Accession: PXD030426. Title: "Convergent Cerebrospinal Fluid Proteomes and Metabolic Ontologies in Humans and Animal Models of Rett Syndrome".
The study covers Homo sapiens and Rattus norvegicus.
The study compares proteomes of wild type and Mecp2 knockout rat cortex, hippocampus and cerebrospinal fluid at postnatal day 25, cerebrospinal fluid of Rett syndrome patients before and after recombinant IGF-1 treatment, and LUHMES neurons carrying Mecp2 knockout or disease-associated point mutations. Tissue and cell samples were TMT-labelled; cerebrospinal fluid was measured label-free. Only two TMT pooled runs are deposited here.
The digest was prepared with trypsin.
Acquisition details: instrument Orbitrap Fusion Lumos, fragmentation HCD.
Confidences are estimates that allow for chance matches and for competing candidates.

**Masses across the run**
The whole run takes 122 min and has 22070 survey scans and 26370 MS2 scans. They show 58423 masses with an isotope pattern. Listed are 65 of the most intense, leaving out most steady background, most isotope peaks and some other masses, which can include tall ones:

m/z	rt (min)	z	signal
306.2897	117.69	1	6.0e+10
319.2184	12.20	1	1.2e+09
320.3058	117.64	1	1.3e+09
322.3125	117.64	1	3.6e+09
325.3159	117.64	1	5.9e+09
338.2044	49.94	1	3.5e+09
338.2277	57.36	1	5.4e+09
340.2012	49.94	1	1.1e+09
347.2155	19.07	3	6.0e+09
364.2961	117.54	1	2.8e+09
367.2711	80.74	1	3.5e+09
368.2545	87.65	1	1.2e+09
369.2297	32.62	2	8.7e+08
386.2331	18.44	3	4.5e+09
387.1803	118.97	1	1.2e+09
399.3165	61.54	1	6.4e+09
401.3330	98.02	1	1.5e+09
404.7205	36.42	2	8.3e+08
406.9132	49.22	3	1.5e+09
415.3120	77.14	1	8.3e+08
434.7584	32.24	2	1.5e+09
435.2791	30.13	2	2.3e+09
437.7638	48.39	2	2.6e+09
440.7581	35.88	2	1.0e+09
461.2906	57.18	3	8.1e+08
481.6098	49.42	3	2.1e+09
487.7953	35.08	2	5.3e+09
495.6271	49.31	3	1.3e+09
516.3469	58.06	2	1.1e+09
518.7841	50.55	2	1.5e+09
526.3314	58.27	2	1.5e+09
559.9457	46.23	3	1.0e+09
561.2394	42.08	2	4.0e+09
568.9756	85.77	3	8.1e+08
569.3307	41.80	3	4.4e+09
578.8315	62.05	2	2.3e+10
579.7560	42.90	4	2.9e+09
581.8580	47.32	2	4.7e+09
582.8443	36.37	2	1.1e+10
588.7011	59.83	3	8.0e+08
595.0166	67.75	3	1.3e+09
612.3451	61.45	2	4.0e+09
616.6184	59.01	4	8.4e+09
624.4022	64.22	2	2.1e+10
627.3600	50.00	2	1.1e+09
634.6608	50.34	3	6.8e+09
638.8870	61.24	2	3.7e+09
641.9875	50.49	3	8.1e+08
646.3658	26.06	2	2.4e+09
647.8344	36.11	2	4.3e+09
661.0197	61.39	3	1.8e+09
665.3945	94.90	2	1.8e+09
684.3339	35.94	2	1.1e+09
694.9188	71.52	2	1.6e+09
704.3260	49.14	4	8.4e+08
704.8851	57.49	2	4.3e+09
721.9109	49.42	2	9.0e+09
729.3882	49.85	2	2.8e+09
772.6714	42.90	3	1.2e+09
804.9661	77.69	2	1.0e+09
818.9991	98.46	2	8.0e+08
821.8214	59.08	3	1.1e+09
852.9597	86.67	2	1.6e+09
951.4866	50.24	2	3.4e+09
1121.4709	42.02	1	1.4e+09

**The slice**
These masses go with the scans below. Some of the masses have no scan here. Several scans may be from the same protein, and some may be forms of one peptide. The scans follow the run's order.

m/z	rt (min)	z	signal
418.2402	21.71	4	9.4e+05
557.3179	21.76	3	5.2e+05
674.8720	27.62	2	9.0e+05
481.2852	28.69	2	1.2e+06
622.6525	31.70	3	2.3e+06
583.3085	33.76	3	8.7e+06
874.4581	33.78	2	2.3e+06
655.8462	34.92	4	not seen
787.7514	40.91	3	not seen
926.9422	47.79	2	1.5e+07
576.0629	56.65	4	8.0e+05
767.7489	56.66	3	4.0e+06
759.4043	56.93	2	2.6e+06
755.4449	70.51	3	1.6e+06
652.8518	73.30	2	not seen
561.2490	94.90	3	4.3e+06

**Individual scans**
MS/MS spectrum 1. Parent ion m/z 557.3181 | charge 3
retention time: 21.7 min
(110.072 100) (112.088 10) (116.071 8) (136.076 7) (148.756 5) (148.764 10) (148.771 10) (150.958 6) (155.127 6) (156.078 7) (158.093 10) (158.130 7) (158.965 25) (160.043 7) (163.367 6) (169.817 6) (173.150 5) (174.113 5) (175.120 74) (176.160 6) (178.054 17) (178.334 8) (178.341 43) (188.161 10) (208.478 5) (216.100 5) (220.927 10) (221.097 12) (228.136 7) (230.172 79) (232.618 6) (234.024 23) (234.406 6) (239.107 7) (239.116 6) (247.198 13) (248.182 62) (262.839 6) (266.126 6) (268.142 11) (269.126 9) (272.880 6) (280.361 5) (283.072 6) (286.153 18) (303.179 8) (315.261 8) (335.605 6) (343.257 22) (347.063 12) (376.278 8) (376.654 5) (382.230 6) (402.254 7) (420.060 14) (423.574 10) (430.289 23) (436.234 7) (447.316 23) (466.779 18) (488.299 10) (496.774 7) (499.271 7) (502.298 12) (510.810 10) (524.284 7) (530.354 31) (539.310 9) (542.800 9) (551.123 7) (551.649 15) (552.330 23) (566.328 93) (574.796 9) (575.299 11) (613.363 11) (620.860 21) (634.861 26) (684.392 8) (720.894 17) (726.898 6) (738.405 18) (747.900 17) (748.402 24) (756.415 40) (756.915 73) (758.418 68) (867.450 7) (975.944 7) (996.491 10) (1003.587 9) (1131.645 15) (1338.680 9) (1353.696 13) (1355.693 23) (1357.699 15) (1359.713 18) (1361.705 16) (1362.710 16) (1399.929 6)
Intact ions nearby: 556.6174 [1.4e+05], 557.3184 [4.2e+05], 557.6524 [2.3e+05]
Putative peptide: [TMT6plex]-SK[TMT6plex]EEAQHVQR - 0.99
Protein: Complement component C1q receptor (CD93, Q9NPY3, Homo sapiens)
Marked peaks: 110.072 = Imm-H, 566.328 = b6^2+, 230.172 = tag ion, 175.120 = y1, 634.861 = b7^2+, 738.405 = y6, 466.779 = b4^2+, 286.153 = y2-NH3, 551.649 = precursor-NH3^3+, 1131.645 = b6, 502.298 = b5^2+, 158.093 = y1-NH3, 112.088 = Imm-R-NH3, 996.491 = y8, 539.310 = y4, 1003.587 = b5, 303.179 = y2, 684.392 = b8^2+, 867.450 = y7, 436.234 = internal AQHV, 402.254 = b3^2+

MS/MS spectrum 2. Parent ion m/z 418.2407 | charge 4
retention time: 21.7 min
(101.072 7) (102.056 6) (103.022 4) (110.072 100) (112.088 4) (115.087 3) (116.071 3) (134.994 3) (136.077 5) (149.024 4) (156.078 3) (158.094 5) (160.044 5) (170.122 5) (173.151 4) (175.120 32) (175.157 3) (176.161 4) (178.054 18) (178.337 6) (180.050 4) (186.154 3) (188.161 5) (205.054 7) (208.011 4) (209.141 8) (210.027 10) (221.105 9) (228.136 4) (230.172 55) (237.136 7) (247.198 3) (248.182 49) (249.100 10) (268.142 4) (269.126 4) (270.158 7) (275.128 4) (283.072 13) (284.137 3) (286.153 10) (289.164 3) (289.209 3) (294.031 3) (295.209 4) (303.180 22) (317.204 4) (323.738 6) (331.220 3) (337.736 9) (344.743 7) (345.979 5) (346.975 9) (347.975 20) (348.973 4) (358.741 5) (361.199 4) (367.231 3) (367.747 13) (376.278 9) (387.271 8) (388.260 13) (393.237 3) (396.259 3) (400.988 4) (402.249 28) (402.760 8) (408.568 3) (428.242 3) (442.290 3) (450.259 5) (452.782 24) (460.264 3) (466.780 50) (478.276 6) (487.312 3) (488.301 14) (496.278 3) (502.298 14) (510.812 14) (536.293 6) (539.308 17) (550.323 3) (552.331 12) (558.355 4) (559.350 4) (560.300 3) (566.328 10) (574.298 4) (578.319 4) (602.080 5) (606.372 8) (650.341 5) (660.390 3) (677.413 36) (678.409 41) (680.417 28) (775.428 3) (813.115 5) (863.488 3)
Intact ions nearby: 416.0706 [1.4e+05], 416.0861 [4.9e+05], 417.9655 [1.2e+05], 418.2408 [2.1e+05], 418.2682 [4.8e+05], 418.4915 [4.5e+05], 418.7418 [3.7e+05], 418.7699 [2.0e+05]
Same neutral mass as scan 1, in a different charge state and at about the same time. Recurring here: that scan's b4^2+, b5^2+, b6^2+, y1, y2 and y4.
Putative peptide: [TMT6plex]-SK[TMT6plex]EEAQHVQR - 0.99
Protein: Complement component C1q receptor (CD93, Q9NPY3, Homo sapiens)
Marked peaks: 110.072 = Imm-H, 230.172 = tag ion, 466.780 = b4^2+, 175.120 = y1, 402.249 = y3, 303.180 = y2, 539.308 = y4, 502.298 = b5^2+, 566.328 = b6^2+, 286.153 = y2-NH3, 337.736 = b2^2+, 101.072 = Imm-Q, 270.158 = y4^2+, 102.056 = Imm-E, 650.341 = y5-NH3, 158.094 = y1-NH3, 317.204 = b1, 112.088 = Imm-R-NH3, 289.209 = a1

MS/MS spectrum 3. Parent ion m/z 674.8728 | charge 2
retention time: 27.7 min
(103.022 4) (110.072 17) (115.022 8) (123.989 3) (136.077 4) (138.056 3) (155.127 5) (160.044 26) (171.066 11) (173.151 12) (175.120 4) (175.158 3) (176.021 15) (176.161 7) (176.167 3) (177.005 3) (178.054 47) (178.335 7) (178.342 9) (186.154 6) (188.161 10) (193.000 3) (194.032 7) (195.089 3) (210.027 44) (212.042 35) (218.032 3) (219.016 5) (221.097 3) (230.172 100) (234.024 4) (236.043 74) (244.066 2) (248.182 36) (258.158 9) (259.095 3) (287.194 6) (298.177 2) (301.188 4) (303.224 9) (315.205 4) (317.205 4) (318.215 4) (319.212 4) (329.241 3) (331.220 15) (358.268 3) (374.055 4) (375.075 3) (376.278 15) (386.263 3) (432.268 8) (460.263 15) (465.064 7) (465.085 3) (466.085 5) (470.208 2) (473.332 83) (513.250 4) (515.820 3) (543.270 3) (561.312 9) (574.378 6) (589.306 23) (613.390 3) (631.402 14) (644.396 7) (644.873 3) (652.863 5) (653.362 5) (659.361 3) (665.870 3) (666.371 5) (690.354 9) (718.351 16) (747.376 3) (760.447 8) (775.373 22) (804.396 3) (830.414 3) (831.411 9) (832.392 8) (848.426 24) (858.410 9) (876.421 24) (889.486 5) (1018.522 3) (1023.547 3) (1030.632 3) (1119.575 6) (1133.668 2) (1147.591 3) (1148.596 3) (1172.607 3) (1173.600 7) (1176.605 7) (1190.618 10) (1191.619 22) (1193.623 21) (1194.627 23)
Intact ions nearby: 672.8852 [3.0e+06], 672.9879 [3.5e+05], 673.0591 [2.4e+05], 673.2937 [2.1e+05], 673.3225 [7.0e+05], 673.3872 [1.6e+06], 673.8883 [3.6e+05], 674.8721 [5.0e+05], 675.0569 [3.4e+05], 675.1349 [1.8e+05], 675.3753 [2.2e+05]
Putative peptide: [TMT6plex]-TEEEGTPK[TMT6plex] - 0.99
Protein: Brain acid soluble protein 1 (BASP1, P80723, Homo sapiens)
Marked peaks: 230.172 = tag ion, 473.332 = y2, 876.421 = b6, 848.426 = a6, 589.306 = b3, 775.373 = b5, 718.351 = b4, 331.220 = b1, 376.278 = y1, 460.263 = b2, 631.402 = y4, 690.354 = a4, 303.224 = a1, 561.312 = a3, 858.410 = b6-H2O, 432.268 = a2, 760.447 = y5, 574.378 = y3, 666.371 = precursor-H2O^2+ isotope, 889.486 = y6, 747.376 = a5, 665.870 = precursor-H2O^2+, 613.390 = y4-H2O, 358.268 = y1-H2O

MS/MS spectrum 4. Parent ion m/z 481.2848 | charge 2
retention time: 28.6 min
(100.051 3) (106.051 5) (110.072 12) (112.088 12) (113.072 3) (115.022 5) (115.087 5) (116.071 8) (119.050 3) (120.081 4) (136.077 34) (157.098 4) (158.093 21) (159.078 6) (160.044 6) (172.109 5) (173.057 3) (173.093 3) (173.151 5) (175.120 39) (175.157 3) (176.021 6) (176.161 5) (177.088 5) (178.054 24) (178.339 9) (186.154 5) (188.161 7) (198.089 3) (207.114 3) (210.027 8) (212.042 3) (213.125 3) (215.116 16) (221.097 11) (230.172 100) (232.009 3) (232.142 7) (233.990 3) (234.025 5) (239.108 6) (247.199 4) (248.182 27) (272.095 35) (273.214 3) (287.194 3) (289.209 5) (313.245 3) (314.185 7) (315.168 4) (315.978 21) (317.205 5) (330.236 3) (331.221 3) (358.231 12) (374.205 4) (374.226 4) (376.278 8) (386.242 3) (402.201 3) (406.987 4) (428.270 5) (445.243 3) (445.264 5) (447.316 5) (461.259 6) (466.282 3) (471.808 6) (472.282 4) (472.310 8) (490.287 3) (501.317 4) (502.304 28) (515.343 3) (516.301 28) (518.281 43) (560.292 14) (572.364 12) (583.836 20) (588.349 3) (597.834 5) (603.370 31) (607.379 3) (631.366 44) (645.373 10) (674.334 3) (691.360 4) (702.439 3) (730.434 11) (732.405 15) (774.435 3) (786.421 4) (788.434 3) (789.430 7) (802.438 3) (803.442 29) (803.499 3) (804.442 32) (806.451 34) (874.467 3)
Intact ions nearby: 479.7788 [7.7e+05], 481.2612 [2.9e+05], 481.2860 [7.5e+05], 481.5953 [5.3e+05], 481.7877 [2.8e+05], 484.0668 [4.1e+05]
Putative peptide: [TMT6plex]-SGSGLVGR - 0.99
Protein: Clusterin (CLU, P10909, Homo sapiens)
Marked peaks: 230.172 = tag ion, 631.366 = b5, 518.281 = b4, 175.120 = y1, 603.370 = a5, 158.093 = y1-NH3, 215.116 = y2-NH3, 112.088 = Imm-R-NH3, 730.434 = b6, 645.373 = y7, 314.185 = y3-NH3, 232.142 = y2, 461.259 = b3, 317.205 = b1, 289.209 = a1, 501.317 = y5, 472.282 = precursor-H2O^2+, 315.168 = internal GSGL, 374.226 = b2, 490.287 = a4, 588.349 = y6, 702.439 = a6

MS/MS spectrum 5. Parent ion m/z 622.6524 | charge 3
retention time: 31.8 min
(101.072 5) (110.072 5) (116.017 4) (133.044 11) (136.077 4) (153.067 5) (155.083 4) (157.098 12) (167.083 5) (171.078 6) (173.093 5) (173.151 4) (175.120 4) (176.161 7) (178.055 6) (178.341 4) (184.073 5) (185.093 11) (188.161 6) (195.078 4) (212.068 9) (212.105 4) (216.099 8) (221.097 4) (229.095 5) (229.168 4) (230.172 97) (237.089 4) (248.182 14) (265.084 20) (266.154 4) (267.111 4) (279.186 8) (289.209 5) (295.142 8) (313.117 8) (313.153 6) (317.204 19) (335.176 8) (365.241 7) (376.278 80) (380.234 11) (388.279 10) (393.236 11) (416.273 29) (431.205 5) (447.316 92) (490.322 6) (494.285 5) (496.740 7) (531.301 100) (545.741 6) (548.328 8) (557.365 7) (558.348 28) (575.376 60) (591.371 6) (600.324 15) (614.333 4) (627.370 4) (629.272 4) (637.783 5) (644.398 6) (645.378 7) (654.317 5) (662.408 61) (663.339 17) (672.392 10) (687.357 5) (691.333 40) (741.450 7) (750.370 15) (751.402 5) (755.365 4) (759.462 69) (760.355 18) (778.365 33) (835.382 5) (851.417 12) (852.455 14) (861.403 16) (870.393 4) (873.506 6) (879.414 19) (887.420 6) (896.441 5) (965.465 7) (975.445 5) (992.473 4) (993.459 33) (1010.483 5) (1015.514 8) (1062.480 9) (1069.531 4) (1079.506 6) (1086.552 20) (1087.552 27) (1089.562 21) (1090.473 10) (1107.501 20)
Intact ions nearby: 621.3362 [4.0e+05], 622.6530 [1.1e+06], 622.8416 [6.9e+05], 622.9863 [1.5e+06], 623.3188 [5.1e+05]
Putative peptide: [TMT6plex]-SVDC[Carbamidomethyl]STNNPSQAK[TMT6plex] - 0.99
Protein: Clusterin (CLU, P10909, Homo sapiens)
Marked peaks: 531.301 = b3, 230.172 = tag ion, 447.316 = y2, 376.278 = y1, 759.462 = y5, 662.408 = y4, 575.376 = y3, 691.333 = b4, 778.365 = b5, 993.459 = b7, 416.273 = b2, 558.348 = y3-NH3, 1107.501 = b8, 879.414 = b6, 317.204 = b1, 760.355 = b5-H2O, 663.339 = a4, 861.403 = b6-H2O, 750.370 = a5, 851.417 = a6, 157.098 = internal PS-CO, 380.234 = y5^2+, 133.044 = Imm-C(cam), 185.093 = internal PS, 388.279 = a2, 1090.473 = b8-NH3, 295.142 = internal PSQ-H2O, 216.099 = internal TN, 965.465 = a7, 645.378 = y4-NH3, 557.365 = y3-H2O, 741.450 = y5-H2O, 644.398 = y4-H2O, 313.153 = internal PSQ, 1079.506 = a8, 873.506 = y6, 101.072 = Imm-Q, 975.445 = b7-H2O, 289.209 = a1, 229.095 = internal NN, 167.083 = internal PS-H2O, 212.105 = internal NP

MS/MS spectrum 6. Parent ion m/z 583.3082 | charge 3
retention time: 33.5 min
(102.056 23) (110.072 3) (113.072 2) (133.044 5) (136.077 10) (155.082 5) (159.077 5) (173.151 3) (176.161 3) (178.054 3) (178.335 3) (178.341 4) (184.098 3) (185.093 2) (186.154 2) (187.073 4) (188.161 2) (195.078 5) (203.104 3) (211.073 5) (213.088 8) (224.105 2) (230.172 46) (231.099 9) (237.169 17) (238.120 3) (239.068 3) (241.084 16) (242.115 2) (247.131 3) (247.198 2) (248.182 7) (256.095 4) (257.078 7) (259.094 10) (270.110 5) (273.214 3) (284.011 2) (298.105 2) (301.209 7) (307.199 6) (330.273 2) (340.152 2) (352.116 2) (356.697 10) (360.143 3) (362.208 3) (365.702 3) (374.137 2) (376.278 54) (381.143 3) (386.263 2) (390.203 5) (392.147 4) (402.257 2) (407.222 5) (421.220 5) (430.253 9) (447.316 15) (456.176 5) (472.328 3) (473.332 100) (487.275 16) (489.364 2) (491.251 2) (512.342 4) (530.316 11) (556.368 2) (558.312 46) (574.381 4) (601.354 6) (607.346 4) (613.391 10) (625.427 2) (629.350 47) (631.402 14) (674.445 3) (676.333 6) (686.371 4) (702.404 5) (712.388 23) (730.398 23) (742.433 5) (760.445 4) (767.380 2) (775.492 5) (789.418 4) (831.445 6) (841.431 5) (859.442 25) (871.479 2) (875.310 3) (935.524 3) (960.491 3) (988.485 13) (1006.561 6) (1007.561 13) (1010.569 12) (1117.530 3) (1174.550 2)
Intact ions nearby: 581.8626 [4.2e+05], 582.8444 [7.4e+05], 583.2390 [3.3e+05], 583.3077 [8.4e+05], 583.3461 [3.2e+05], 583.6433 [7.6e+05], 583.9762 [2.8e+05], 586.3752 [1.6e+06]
Against scan 3, the neutral mass is about 399.17 Da heavier. Shared peaks include that scan's y1, y2, y3, y4 and y5. Shifted by that mass: scan 3's b1 to 730.398 (b6 here), b2 to 859.442 (b7 here), b3 to 988.485 (b8 here), b4 to 1117.530 (b9 here), b5 to 1174.550 (b10 here).
Putative peptide: [TMT6plex]-AEGAATEEEGTPK[TMT6plex] - 0.99
Protein: Brain acid soluble protein 1 (BASP1, P80723, Homo sapiens)
Marked peaks: 473.332 = y2, 376.278 = y1, 629.350 = b5, 558.312 = b4, 230.172 = tag ion, 859.442 = b7, 730.398 = b6, 102.056 = Imm-E, 712.388 = b6-H2O, 237.169 = y2^2+, 487.275 = b3, 241.084 = internal EE-H2O, 631.402 = y4, 988.485 = b8, 530.316 = a4, 613.391 = y4-H2O, 259.094 = internal EE, 231.099 = internal TE, 430.253 = b2, 213.088 = internal TE-H2O, 301.209 = b1, 601.354 = a5, 307.199 = y4-H2O^2+, 831.445 = a7, 702.404 = a6, 159.077 = internal GT, 742.433 = y5-H2O, 841.431 = b7-H2O, 760.445 = y5, 187.073 = internal EG, 574.381 = y3, 1117.530 = b9, 203.104 = internal TE-CO, 273.214 = a1, 960.491 = a8, 360.143 = internal TEE, 556.368 = y3-H2O, 1174.550 = b10, 402.257 = a2, 871.479 = y6-H2O

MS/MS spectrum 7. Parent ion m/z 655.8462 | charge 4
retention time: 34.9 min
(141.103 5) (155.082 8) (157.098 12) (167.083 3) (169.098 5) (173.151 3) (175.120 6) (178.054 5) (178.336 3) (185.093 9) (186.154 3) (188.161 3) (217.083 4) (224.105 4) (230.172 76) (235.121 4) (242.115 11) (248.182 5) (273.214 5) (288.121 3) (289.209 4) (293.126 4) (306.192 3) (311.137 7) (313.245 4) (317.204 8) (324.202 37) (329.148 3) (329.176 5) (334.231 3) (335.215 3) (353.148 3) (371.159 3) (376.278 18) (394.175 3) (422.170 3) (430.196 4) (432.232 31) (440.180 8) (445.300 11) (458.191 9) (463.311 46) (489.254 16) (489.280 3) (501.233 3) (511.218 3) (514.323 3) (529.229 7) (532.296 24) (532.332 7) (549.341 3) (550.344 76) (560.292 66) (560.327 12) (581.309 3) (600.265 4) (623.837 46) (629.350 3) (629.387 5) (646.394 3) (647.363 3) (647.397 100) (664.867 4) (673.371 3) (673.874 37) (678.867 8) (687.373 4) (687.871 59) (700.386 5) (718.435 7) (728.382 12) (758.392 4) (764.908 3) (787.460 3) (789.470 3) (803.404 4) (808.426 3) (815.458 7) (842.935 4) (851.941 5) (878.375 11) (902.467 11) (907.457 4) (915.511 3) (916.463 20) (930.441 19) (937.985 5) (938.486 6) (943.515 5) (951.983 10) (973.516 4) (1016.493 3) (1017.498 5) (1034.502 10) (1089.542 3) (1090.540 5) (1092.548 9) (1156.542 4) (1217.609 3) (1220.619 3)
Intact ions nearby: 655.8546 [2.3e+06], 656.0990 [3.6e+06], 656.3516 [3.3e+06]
Putative peptide: [TMT6plex]-SDGAPASDSK[TMT6plex]PGSSEAAPSSK[TMT6plex] - 0.99
Protein: Brain acid soluble protein 1 (BASP1, P80723, Homo sapiens)
Marked peaks: 647.397 = y4, 230.172 = tag ion, 550.344 = y3, 560.292 = b4, 687.871 = b10^2+, 463.311 = y2, 623.837 = y11^2+, 324.202 = y4^2+, 432.232 = b2, 532.296 = a4, 916.463 = b15^2+, 930.441 = b8, 376.278 = y1, 489.254 = b3, 560.327 = internal DSK[TMT6plex], 157.098 = internal PS-CO, 728.382 = b6, 242.115 = internal PGS, 445.300 = y2-H2O, 951.983 = b16^2+, 458.191 = internal PASDS, 185.093 = internal PS, 678.867 = b10-H2O^2+, 155.082 = internal PG, 317.204 = b1, 718.435 = y5, 532.332 = y3-H2O, 529.229 = internal PGSSEA, 629.387 = y4-H2O, 851.941 = b14^2+, 700.386 = a6, 141.103 = internal AP-CO, 169.098 = internal AP, 907.457 = b15-H2O^2+, 217.083 = internal SE, 224.105 = internal PGS-H2O, 973.516 = y16-H2O^2+, 289.209 = a1, 842.935 = b14-H2O^2+, 371.159 = internal PASD, 288.121 = internal SEA, 329.148 = internal PGSS, 789.470 = y6, 647.363 = internal SDSK[TMT6plex], 764.908 = b12^2+, 808.426 = b13^2+, 167.083 = internal PS-H2O

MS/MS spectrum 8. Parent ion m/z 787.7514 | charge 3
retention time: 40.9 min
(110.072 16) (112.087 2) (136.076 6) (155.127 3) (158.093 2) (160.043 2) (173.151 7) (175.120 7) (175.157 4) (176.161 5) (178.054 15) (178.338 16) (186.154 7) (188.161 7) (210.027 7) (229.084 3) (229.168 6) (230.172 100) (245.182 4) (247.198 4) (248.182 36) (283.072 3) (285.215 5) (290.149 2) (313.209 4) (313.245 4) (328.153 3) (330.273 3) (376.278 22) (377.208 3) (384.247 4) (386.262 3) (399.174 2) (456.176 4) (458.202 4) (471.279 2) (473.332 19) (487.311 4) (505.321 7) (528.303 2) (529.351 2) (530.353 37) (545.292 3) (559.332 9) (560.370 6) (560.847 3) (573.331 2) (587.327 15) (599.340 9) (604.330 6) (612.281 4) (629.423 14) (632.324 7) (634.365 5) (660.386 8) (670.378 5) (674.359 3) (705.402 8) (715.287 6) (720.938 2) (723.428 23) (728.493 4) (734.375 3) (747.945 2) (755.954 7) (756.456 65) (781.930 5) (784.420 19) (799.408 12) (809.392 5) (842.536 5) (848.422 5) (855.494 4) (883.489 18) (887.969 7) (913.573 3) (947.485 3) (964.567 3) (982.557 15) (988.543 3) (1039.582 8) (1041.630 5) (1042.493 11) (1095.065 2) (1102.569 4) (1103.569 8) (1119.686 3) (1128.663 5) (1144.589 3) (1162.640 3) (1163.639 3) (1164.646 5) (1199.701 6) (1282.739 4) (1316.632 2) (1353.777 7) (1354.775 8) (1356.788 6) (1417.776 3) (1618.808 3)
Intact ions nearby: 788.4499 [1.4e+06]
Putative peptide: [TMT6plex]-EK[Succinyl]PDQDAEGK[TMT6plex]AEEK[TMT6plex] - 0.40
Protein: Brain acid soluble protein 1 (BASP1, P80723, Homo sapiens), if the peptide is right
Marked peaks: 230.172 = tag ion, 376.278 = y1, 587.327 = b2, 799.408 = b4, 1042.493 = b6, 559.332 = a2, 705.402 = y4, 660.386 = y8^2+, 887.969 = y12^2+, 505.321 = y2, 634.365 = y3, 781.930 = y10^2+, 487.311 = y2-H2O, 1417.776 = y9-NH3, 1119.686 = y6

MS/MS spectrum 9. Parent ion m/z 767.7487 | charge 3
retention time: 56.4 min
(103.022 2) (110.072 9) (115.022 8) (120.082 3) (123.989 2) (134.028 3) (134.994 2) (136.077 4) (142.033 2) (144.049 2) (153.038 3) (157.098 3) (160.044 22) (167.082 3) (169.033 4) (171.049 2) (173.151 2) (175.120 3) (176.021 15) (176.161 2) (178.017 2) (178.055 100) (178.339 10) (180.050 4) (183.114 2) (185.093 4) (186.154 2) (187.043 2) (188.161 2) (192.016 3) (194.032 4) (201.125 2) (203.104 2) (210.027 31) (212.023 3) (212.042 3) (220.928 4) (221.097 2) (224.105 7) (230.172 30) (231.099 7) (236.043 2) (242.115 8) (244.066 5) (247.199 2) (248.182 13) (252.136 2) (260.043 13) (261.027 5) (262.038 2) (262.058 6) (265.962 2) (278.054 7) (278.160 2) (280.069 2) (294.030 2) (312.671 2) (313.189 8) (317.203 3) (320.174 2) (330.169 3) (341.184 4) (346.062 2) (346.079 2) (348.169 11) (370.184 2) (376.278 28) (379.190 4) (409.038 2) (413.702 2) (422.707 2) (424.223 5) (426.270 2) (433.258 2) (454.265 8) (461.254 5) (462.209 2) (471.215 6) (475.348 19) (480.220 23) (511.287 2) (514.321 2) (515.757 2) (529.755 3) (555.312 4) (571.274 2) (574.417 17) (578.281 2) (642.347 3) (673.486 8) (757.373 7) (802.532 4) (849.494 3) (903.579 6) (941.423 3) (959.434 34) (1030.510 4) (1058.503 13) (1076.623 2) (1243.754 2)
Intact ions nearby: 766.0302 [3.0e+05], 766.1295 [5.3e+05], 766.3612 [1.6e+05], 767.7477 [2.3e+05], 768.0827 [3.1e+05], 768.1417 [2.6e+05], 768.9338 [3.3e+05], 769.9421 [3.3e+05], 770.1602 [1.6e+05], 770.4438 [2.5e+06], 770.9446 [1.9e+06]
Putative peptide: [TMT6plex]-SHTSDSDVPSGVTEVVVK[TMT6plex] - 0.99
Protein: Clusterin (CLU, P10909, Homo sapiens)
Marked peaks: 959.434 = b7, 230.172 = tag ion, 376.278 = y1, 480.220 = b7^2+, 475.348 = y2, 574.417 = y3, 1058.503 = b8, 110.072 = Imm-H, 242.115 = internal PSG, 454.265 = b2, 673.486 = y4, 224.105 = internal PSG-H2O, 757.373 = b5, 471.215 = b7-H2O^2+, 903.579 = y6, 341.184 = internal VPSG, 379.190 = b5^2+, 802.532 = y5, 1030.510 = a8, 555.312 = b3, 529.755 = b8^2+, 317.203 = b1, 330.169 = internal VTE, 941.423 = b7-H2O, 642.347 = b4, 278.160 = b3^2+, 422.707 = b6^2+, 370.184 = b5-H2O^2+, 578.281 = b9^2+, 312.671 = b4-H2O^2+, 571.274 = internal PSGVTE, 426.270 = a2, 413.702 = b6-H2O^2+, 1243.754 = y10

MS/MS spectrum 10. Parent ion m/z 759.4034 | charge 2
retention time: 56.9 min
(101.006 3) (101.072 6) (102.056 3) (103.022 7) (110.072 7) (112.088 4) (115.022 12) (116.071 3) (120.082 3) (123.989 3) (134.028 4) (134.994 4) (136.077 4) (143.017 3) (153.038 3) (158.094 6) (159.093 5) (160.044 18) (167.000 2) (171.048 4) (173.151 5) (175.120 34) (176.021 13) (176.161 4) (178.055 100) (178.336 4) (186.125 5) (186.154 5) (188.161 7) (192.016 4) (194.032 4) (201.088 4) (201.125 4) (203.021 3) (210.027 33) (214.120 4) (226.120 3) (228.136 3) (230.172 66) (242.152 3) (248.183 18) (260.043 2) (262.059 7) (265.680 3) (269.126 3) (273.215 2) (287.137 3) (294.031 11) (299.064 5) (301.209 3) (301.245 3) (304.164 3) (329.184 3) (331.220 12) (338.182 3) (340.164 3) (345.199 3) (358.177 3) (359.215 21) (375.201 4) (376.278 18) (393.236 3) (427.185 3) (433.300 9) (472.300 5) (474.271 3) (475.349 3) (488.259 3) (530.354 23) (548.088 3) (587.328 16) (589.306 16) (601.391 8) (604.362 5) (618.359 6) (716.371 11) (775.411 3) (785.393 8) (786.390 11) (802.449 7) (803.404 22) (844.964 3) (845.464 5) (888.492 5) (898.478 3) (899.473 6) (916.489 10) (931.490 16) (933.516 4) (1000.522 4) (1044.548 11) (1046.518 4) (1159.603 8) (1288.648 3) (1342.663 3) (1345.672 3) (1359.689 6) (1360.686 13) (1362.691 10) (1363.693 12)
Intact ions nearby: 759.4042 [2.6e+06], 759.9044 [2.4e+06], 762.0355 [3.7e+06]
Putative peptide: [TMT6plex]-ELDESLQVAER - 0.99
Protein: Clusterin (CLU, P10909, Homo sapiens)
Marked peaks: 230.172 = tag ion, 175.120 = y1, 803.404 = b5, 359.215 = b1, 931.490 = y8, 587.328 = b3, 331.220 = a1, 1044.548 = b7, 716.371 = b4, 916.489 = b6, 785.393 = b5-H2O, 1159.603 = y10, 802.449 = y7, 158.094 = y1-NH3, 101.072 = Imm-Q, 472.300 = b2, 888.492 = a6, 1046.518 = y9, 112.088 = Imm-R-NH3, 375.201 = y3, 898.478 = b6-H2O, 102.056 = Imm-E, 775.411 = a5, 474.271 = y4, 329.184 = internal SLQ, 287.137 = y2-NH3, 358.177 = y3-NH3, 304.164 = y2

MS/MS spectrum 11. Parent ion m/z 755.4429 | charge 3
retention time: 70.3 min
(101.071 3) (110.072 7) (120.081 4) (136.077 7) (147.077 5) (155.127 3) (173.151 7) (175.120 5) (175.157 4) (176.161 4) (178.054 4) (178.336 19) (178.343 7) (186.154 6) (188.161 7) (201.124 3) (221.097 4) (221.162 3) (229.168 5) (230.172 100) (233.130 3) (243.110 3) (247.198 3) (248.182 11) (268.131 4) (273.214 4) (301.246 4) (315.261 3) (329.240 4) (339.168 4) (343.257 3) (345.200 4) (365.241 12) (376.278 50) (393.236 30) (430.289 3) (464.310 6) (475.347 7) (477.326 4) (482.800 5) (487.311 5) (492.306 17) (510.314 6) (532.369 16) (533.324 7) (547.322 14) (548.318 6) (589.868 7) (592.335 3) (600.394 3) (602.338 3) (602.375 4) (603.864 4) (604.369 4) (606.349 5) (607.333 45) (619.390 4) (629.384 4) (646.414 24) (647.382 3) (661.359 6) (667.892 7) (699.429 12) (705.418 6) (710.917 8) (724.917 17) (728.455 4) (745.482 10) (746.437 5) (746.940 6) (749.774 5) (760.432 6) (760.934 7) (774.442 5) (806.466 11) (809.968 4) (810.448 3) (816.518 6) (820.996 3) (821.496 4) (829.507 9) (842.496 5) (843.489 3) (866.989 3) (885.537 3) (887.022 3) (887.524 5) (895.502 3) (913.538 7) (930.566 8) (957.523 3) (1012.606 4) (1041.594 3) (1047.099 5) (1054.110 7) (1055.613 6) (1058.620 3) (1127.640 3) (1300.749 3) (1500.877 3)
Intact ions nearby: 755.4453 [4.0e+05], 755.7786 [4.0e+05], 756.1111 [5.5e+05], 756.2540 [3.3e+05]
Putative peptide: [TMT6plex]-YVN[Deamidated]K[TMT6plex]EIQNAVNGVK[TMT6plex] - 0.99
Protein: Clusterin (CLU, P10909, Homo sapiens)
Marked peaks: 230.172 = tag ion, 376.278 = y1, 607.333 = b3, 393.236 = b1, 646.414 = y4, 724.917 = b8^2+, 492.306 = b2, 532.369 = y3, 547.322 = b5^2+, 365.241 = a1, 745.482 = y5, 829.507 = y11^2+, 930.566 = y7, 913.538 = y7-NH3, 136.077 = Imm-Y, 667.892 = b7^2+, 475.347 = y2, 760.934 = b9^2+ isotope, 760.432 = b9^2+, 816.518 = y6, 464.310 = a2, 482.800 = b4^2+, 749.774 = precursor-NH3^3+, 887.524 = y12^2+ isotope, 487.311 = internal K[TMT6plex]E, 728.455 = y5-NH3, 604.369 = b6^2+ isotope, 629.384 = y4-NH3, 809.968 = b10^2+, 603.864 = b6^2+, 821.496 = y11-NH3^2+ isotope, 243.110 = internal QN, 866.989 = b11^2+, 602.338 = internal N[Deamidated]K[TMT6plex]E, 1058.620 = y8, 820.996 = y11-NH3^2+, 895.502 = b12^2+, 101.071 = Imm-Q, 1041.594 = y8-NH3, 887.022 = y12^2+, 1300.749 = y10, 600.394 = internal K[TMT6plex]EI

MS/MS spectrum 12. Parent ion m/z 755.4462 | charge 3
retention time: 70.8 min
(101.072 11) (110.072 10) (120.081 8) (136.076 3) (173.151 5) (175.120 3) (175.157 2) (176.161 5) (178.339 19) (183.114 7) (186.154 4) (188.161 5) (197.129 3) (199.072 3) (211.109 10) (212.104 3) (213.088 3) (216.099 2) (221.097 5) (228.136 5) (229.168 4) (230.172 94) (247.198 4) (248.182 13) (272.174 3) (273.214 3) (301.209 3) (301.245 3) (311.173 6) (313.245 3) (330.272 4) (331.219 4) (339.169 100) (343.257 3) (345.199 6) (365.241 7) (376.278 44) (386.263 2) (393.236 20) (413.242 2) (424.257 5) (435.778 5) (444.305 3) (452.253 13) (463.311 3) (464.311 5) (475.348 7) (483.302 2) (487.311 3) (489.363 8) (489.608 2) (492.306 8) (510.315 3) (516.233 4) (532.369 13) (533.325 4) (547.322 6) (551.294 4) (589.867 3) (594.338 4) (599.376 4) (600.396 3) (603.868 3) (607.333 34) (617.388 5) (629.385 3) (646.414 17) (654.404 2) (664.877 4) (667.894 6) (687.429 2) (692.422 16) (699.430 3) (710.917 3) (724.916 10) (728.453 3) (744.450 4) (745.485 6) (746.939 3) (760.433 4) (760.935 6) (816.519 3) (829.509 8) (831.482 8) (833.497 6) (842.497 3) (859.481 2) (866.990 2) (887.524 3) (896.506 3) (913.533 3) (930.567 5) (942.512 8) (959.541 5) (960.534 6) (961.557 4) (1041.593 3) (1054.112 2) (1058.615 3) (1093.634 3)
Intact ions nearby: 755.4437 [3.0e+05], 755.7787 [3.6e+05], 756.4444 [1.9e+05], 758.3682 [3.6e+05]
Same precursor as scan 11 and at about the same time. The peaks in common include scan 11's y2, y3, y4, y5, y6, y7, y8 and y11^2+.
Putative peptide: [TMT6plex]-YVN[Deamidated]K[TMT6plex]EIQNAVNGVK[TMT6plex] - 0.99
Protein: Clusterin (CLU, P10909, Homo sapiens)
Marked peaks: 230.172 = tag ion, 376.278 = y1, 607.333 = b3, 393.236 = b1, 646.414 = y4, 532.369 = y3, 101.072 = Imm-Q, 724.916 = b8^2+, 829.509 = y11^2+, 492.306 = b2, 475.348 = y2, 365.241 = a1, 547.322 = b5^2+, 760.935 = b9^2+ isotope, 667.894 = b7^2+, 745.485 = y5, 930.567 = y7, 464.311 = a2, 760.433 = b9^2+, 816.519 = y6, 629.385 = y4-NH3, 1041.593 = y8-NH3, 136.076 = Imm-Y, 913.533 = y7-NH3, 1058.615 = y8, 728.453 = y5-NH3, 600.396 = internal K[TMT6plex]EI, 603.868 = b6^2+, 1093.634 = b5, 866.990 = b11^2+

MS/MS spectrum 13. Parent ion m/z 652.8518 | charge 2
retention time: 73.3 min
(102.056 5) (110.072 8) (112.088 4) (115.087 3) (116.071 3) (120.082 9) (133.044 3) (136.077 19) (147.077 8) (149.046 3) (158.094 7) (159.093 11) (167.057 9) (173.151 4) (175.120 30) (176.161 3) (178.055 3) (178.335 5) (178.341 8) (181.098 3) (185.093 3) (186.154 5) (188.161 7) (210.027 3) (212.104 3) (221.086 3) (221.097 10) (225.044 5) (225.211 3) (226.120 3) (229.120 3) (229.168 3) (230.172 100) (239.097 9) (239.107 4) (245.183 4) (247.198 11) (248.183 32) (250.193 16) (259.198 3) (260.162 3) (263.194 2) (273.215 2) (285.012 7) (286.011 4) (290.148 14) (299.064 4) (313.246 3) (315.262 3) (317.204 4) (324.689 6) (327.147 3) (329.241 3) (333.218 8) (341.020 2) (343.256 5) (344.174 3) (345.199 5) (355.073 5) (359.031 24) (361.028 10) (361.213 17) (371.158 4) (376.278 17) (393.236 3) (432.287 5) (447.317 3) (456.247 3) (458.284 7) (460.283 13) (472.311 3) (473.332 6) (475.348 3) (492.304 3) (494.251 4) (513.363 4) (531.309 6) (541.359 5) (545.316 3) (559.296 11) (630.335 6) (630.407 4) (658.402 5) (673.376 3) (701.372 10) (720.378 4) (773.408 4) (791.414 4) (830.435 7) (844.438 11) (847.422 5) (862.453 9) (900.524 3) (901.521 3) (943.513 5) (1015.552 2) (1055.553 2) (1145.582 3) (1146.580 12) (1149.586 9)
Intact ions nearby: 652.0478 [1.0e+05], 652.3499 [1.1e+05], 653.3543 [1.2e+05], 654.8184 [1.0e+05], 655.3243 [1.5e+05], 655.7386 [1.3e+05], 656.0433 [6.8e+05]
Putative peptide: [TMT6plex]-IDSLLEN[Deamidated]DR - 0.70
Protein: Clusterin (CLU, P10909, Homo sapiens), if the peptide is right
Marked peaks: 230.172 = tag ion, 175.120 = y1, 290.148 = y2, 158.094 = y1-NH3, 458.284 = b2, 847.422 = y7, 102.056 = Imm-E, 658.402 = b4, 343.256 = b1, 112.088 = Imm-R-NH3, 630.407 = a4, 545.316 = b3, 901.521 = b6 isotope, 315.262 = a1, 900.524 = b6, 1015.552 = b7

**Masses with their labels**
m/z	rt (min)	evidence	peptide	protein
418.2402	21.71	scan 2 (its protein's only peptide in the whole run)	[TMT6plex]-SK[TMT6plex]EEAQHVQR	CD93 (rests on one peptide)
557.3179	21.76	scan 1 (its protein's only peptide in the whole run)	[TMT6plex]-SK[TMT6plex]EEAQHVQR	CD93 (rests on one peptide)
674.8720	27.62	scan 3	[TMT6plex]-TEEEGTPK[TMT6plex]	BASP1
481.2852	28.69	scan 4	[TMT6plex]-SGSGLVGR	CLU
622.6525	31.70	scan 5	[TMT6plex]-SVDC[Carbamidomethyl]STNNPSQAK[TMT6plex]	CLU
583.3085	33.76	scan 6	[TMT6plex]-AEGAATEEEGTPK[TMT6plex]	BASP1
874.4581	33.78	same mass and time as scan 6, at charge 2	[TMT6plex]-AEGAATEEEGTPK[TMT6plex]	BASP1
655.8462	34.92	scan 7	[TMT6plex]-SDGAPASDSK[TMT6plex]PGSSEAAPSSK[TMT6plex]	BASP1
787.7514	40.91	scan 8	[TMT6plex]-EK[Succinyl]PDQDAEGK[TMT6plex]AEEK[TMT6plex] (only a guess)	BASP1, if the peptide is right
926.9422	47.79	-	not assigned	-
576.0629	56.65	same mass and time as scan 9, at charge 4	[TMT6plex]-SHTSDSDVPSGVTEVVVK[TMT6plex]	CLU
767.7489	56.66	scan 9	[TMT6plex]-SHTSDSDVPSGVTEVVVK[TMT6plex]	CLU
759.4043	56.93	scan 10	[TMT6plex]-ELDESLQVAER	CLU
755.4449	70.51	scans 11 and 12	[TMT6plex]-YVN[Deamidated]K[TMT6plex]EIQNAVNGVK[TMT6plex]	CLU
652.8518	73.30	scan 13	[TMT6plex]-IDSLLEN[Deamidated]DR (uncertain)	CLU, if the peptide is right
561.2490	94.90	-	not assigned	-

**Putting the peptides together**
- Scans 3, 6 and 7: 3 peptides of Brain acid soluble protein 1 (BASP1, P80723, Homo sapiens). These scans cover residues 26-38 and 164-184 of its 227 residues. Scan 8 may belong here too.
- Scans 4, 5, 9, 10, 11 and 12: 5 peptides of Clusterin (CLU, P10909, Homo sapiens). These scans cover residues 41-54, 131-138, 310-322, 326-336 and 391-408 of its 449 residues. Scan 13 may belong here too.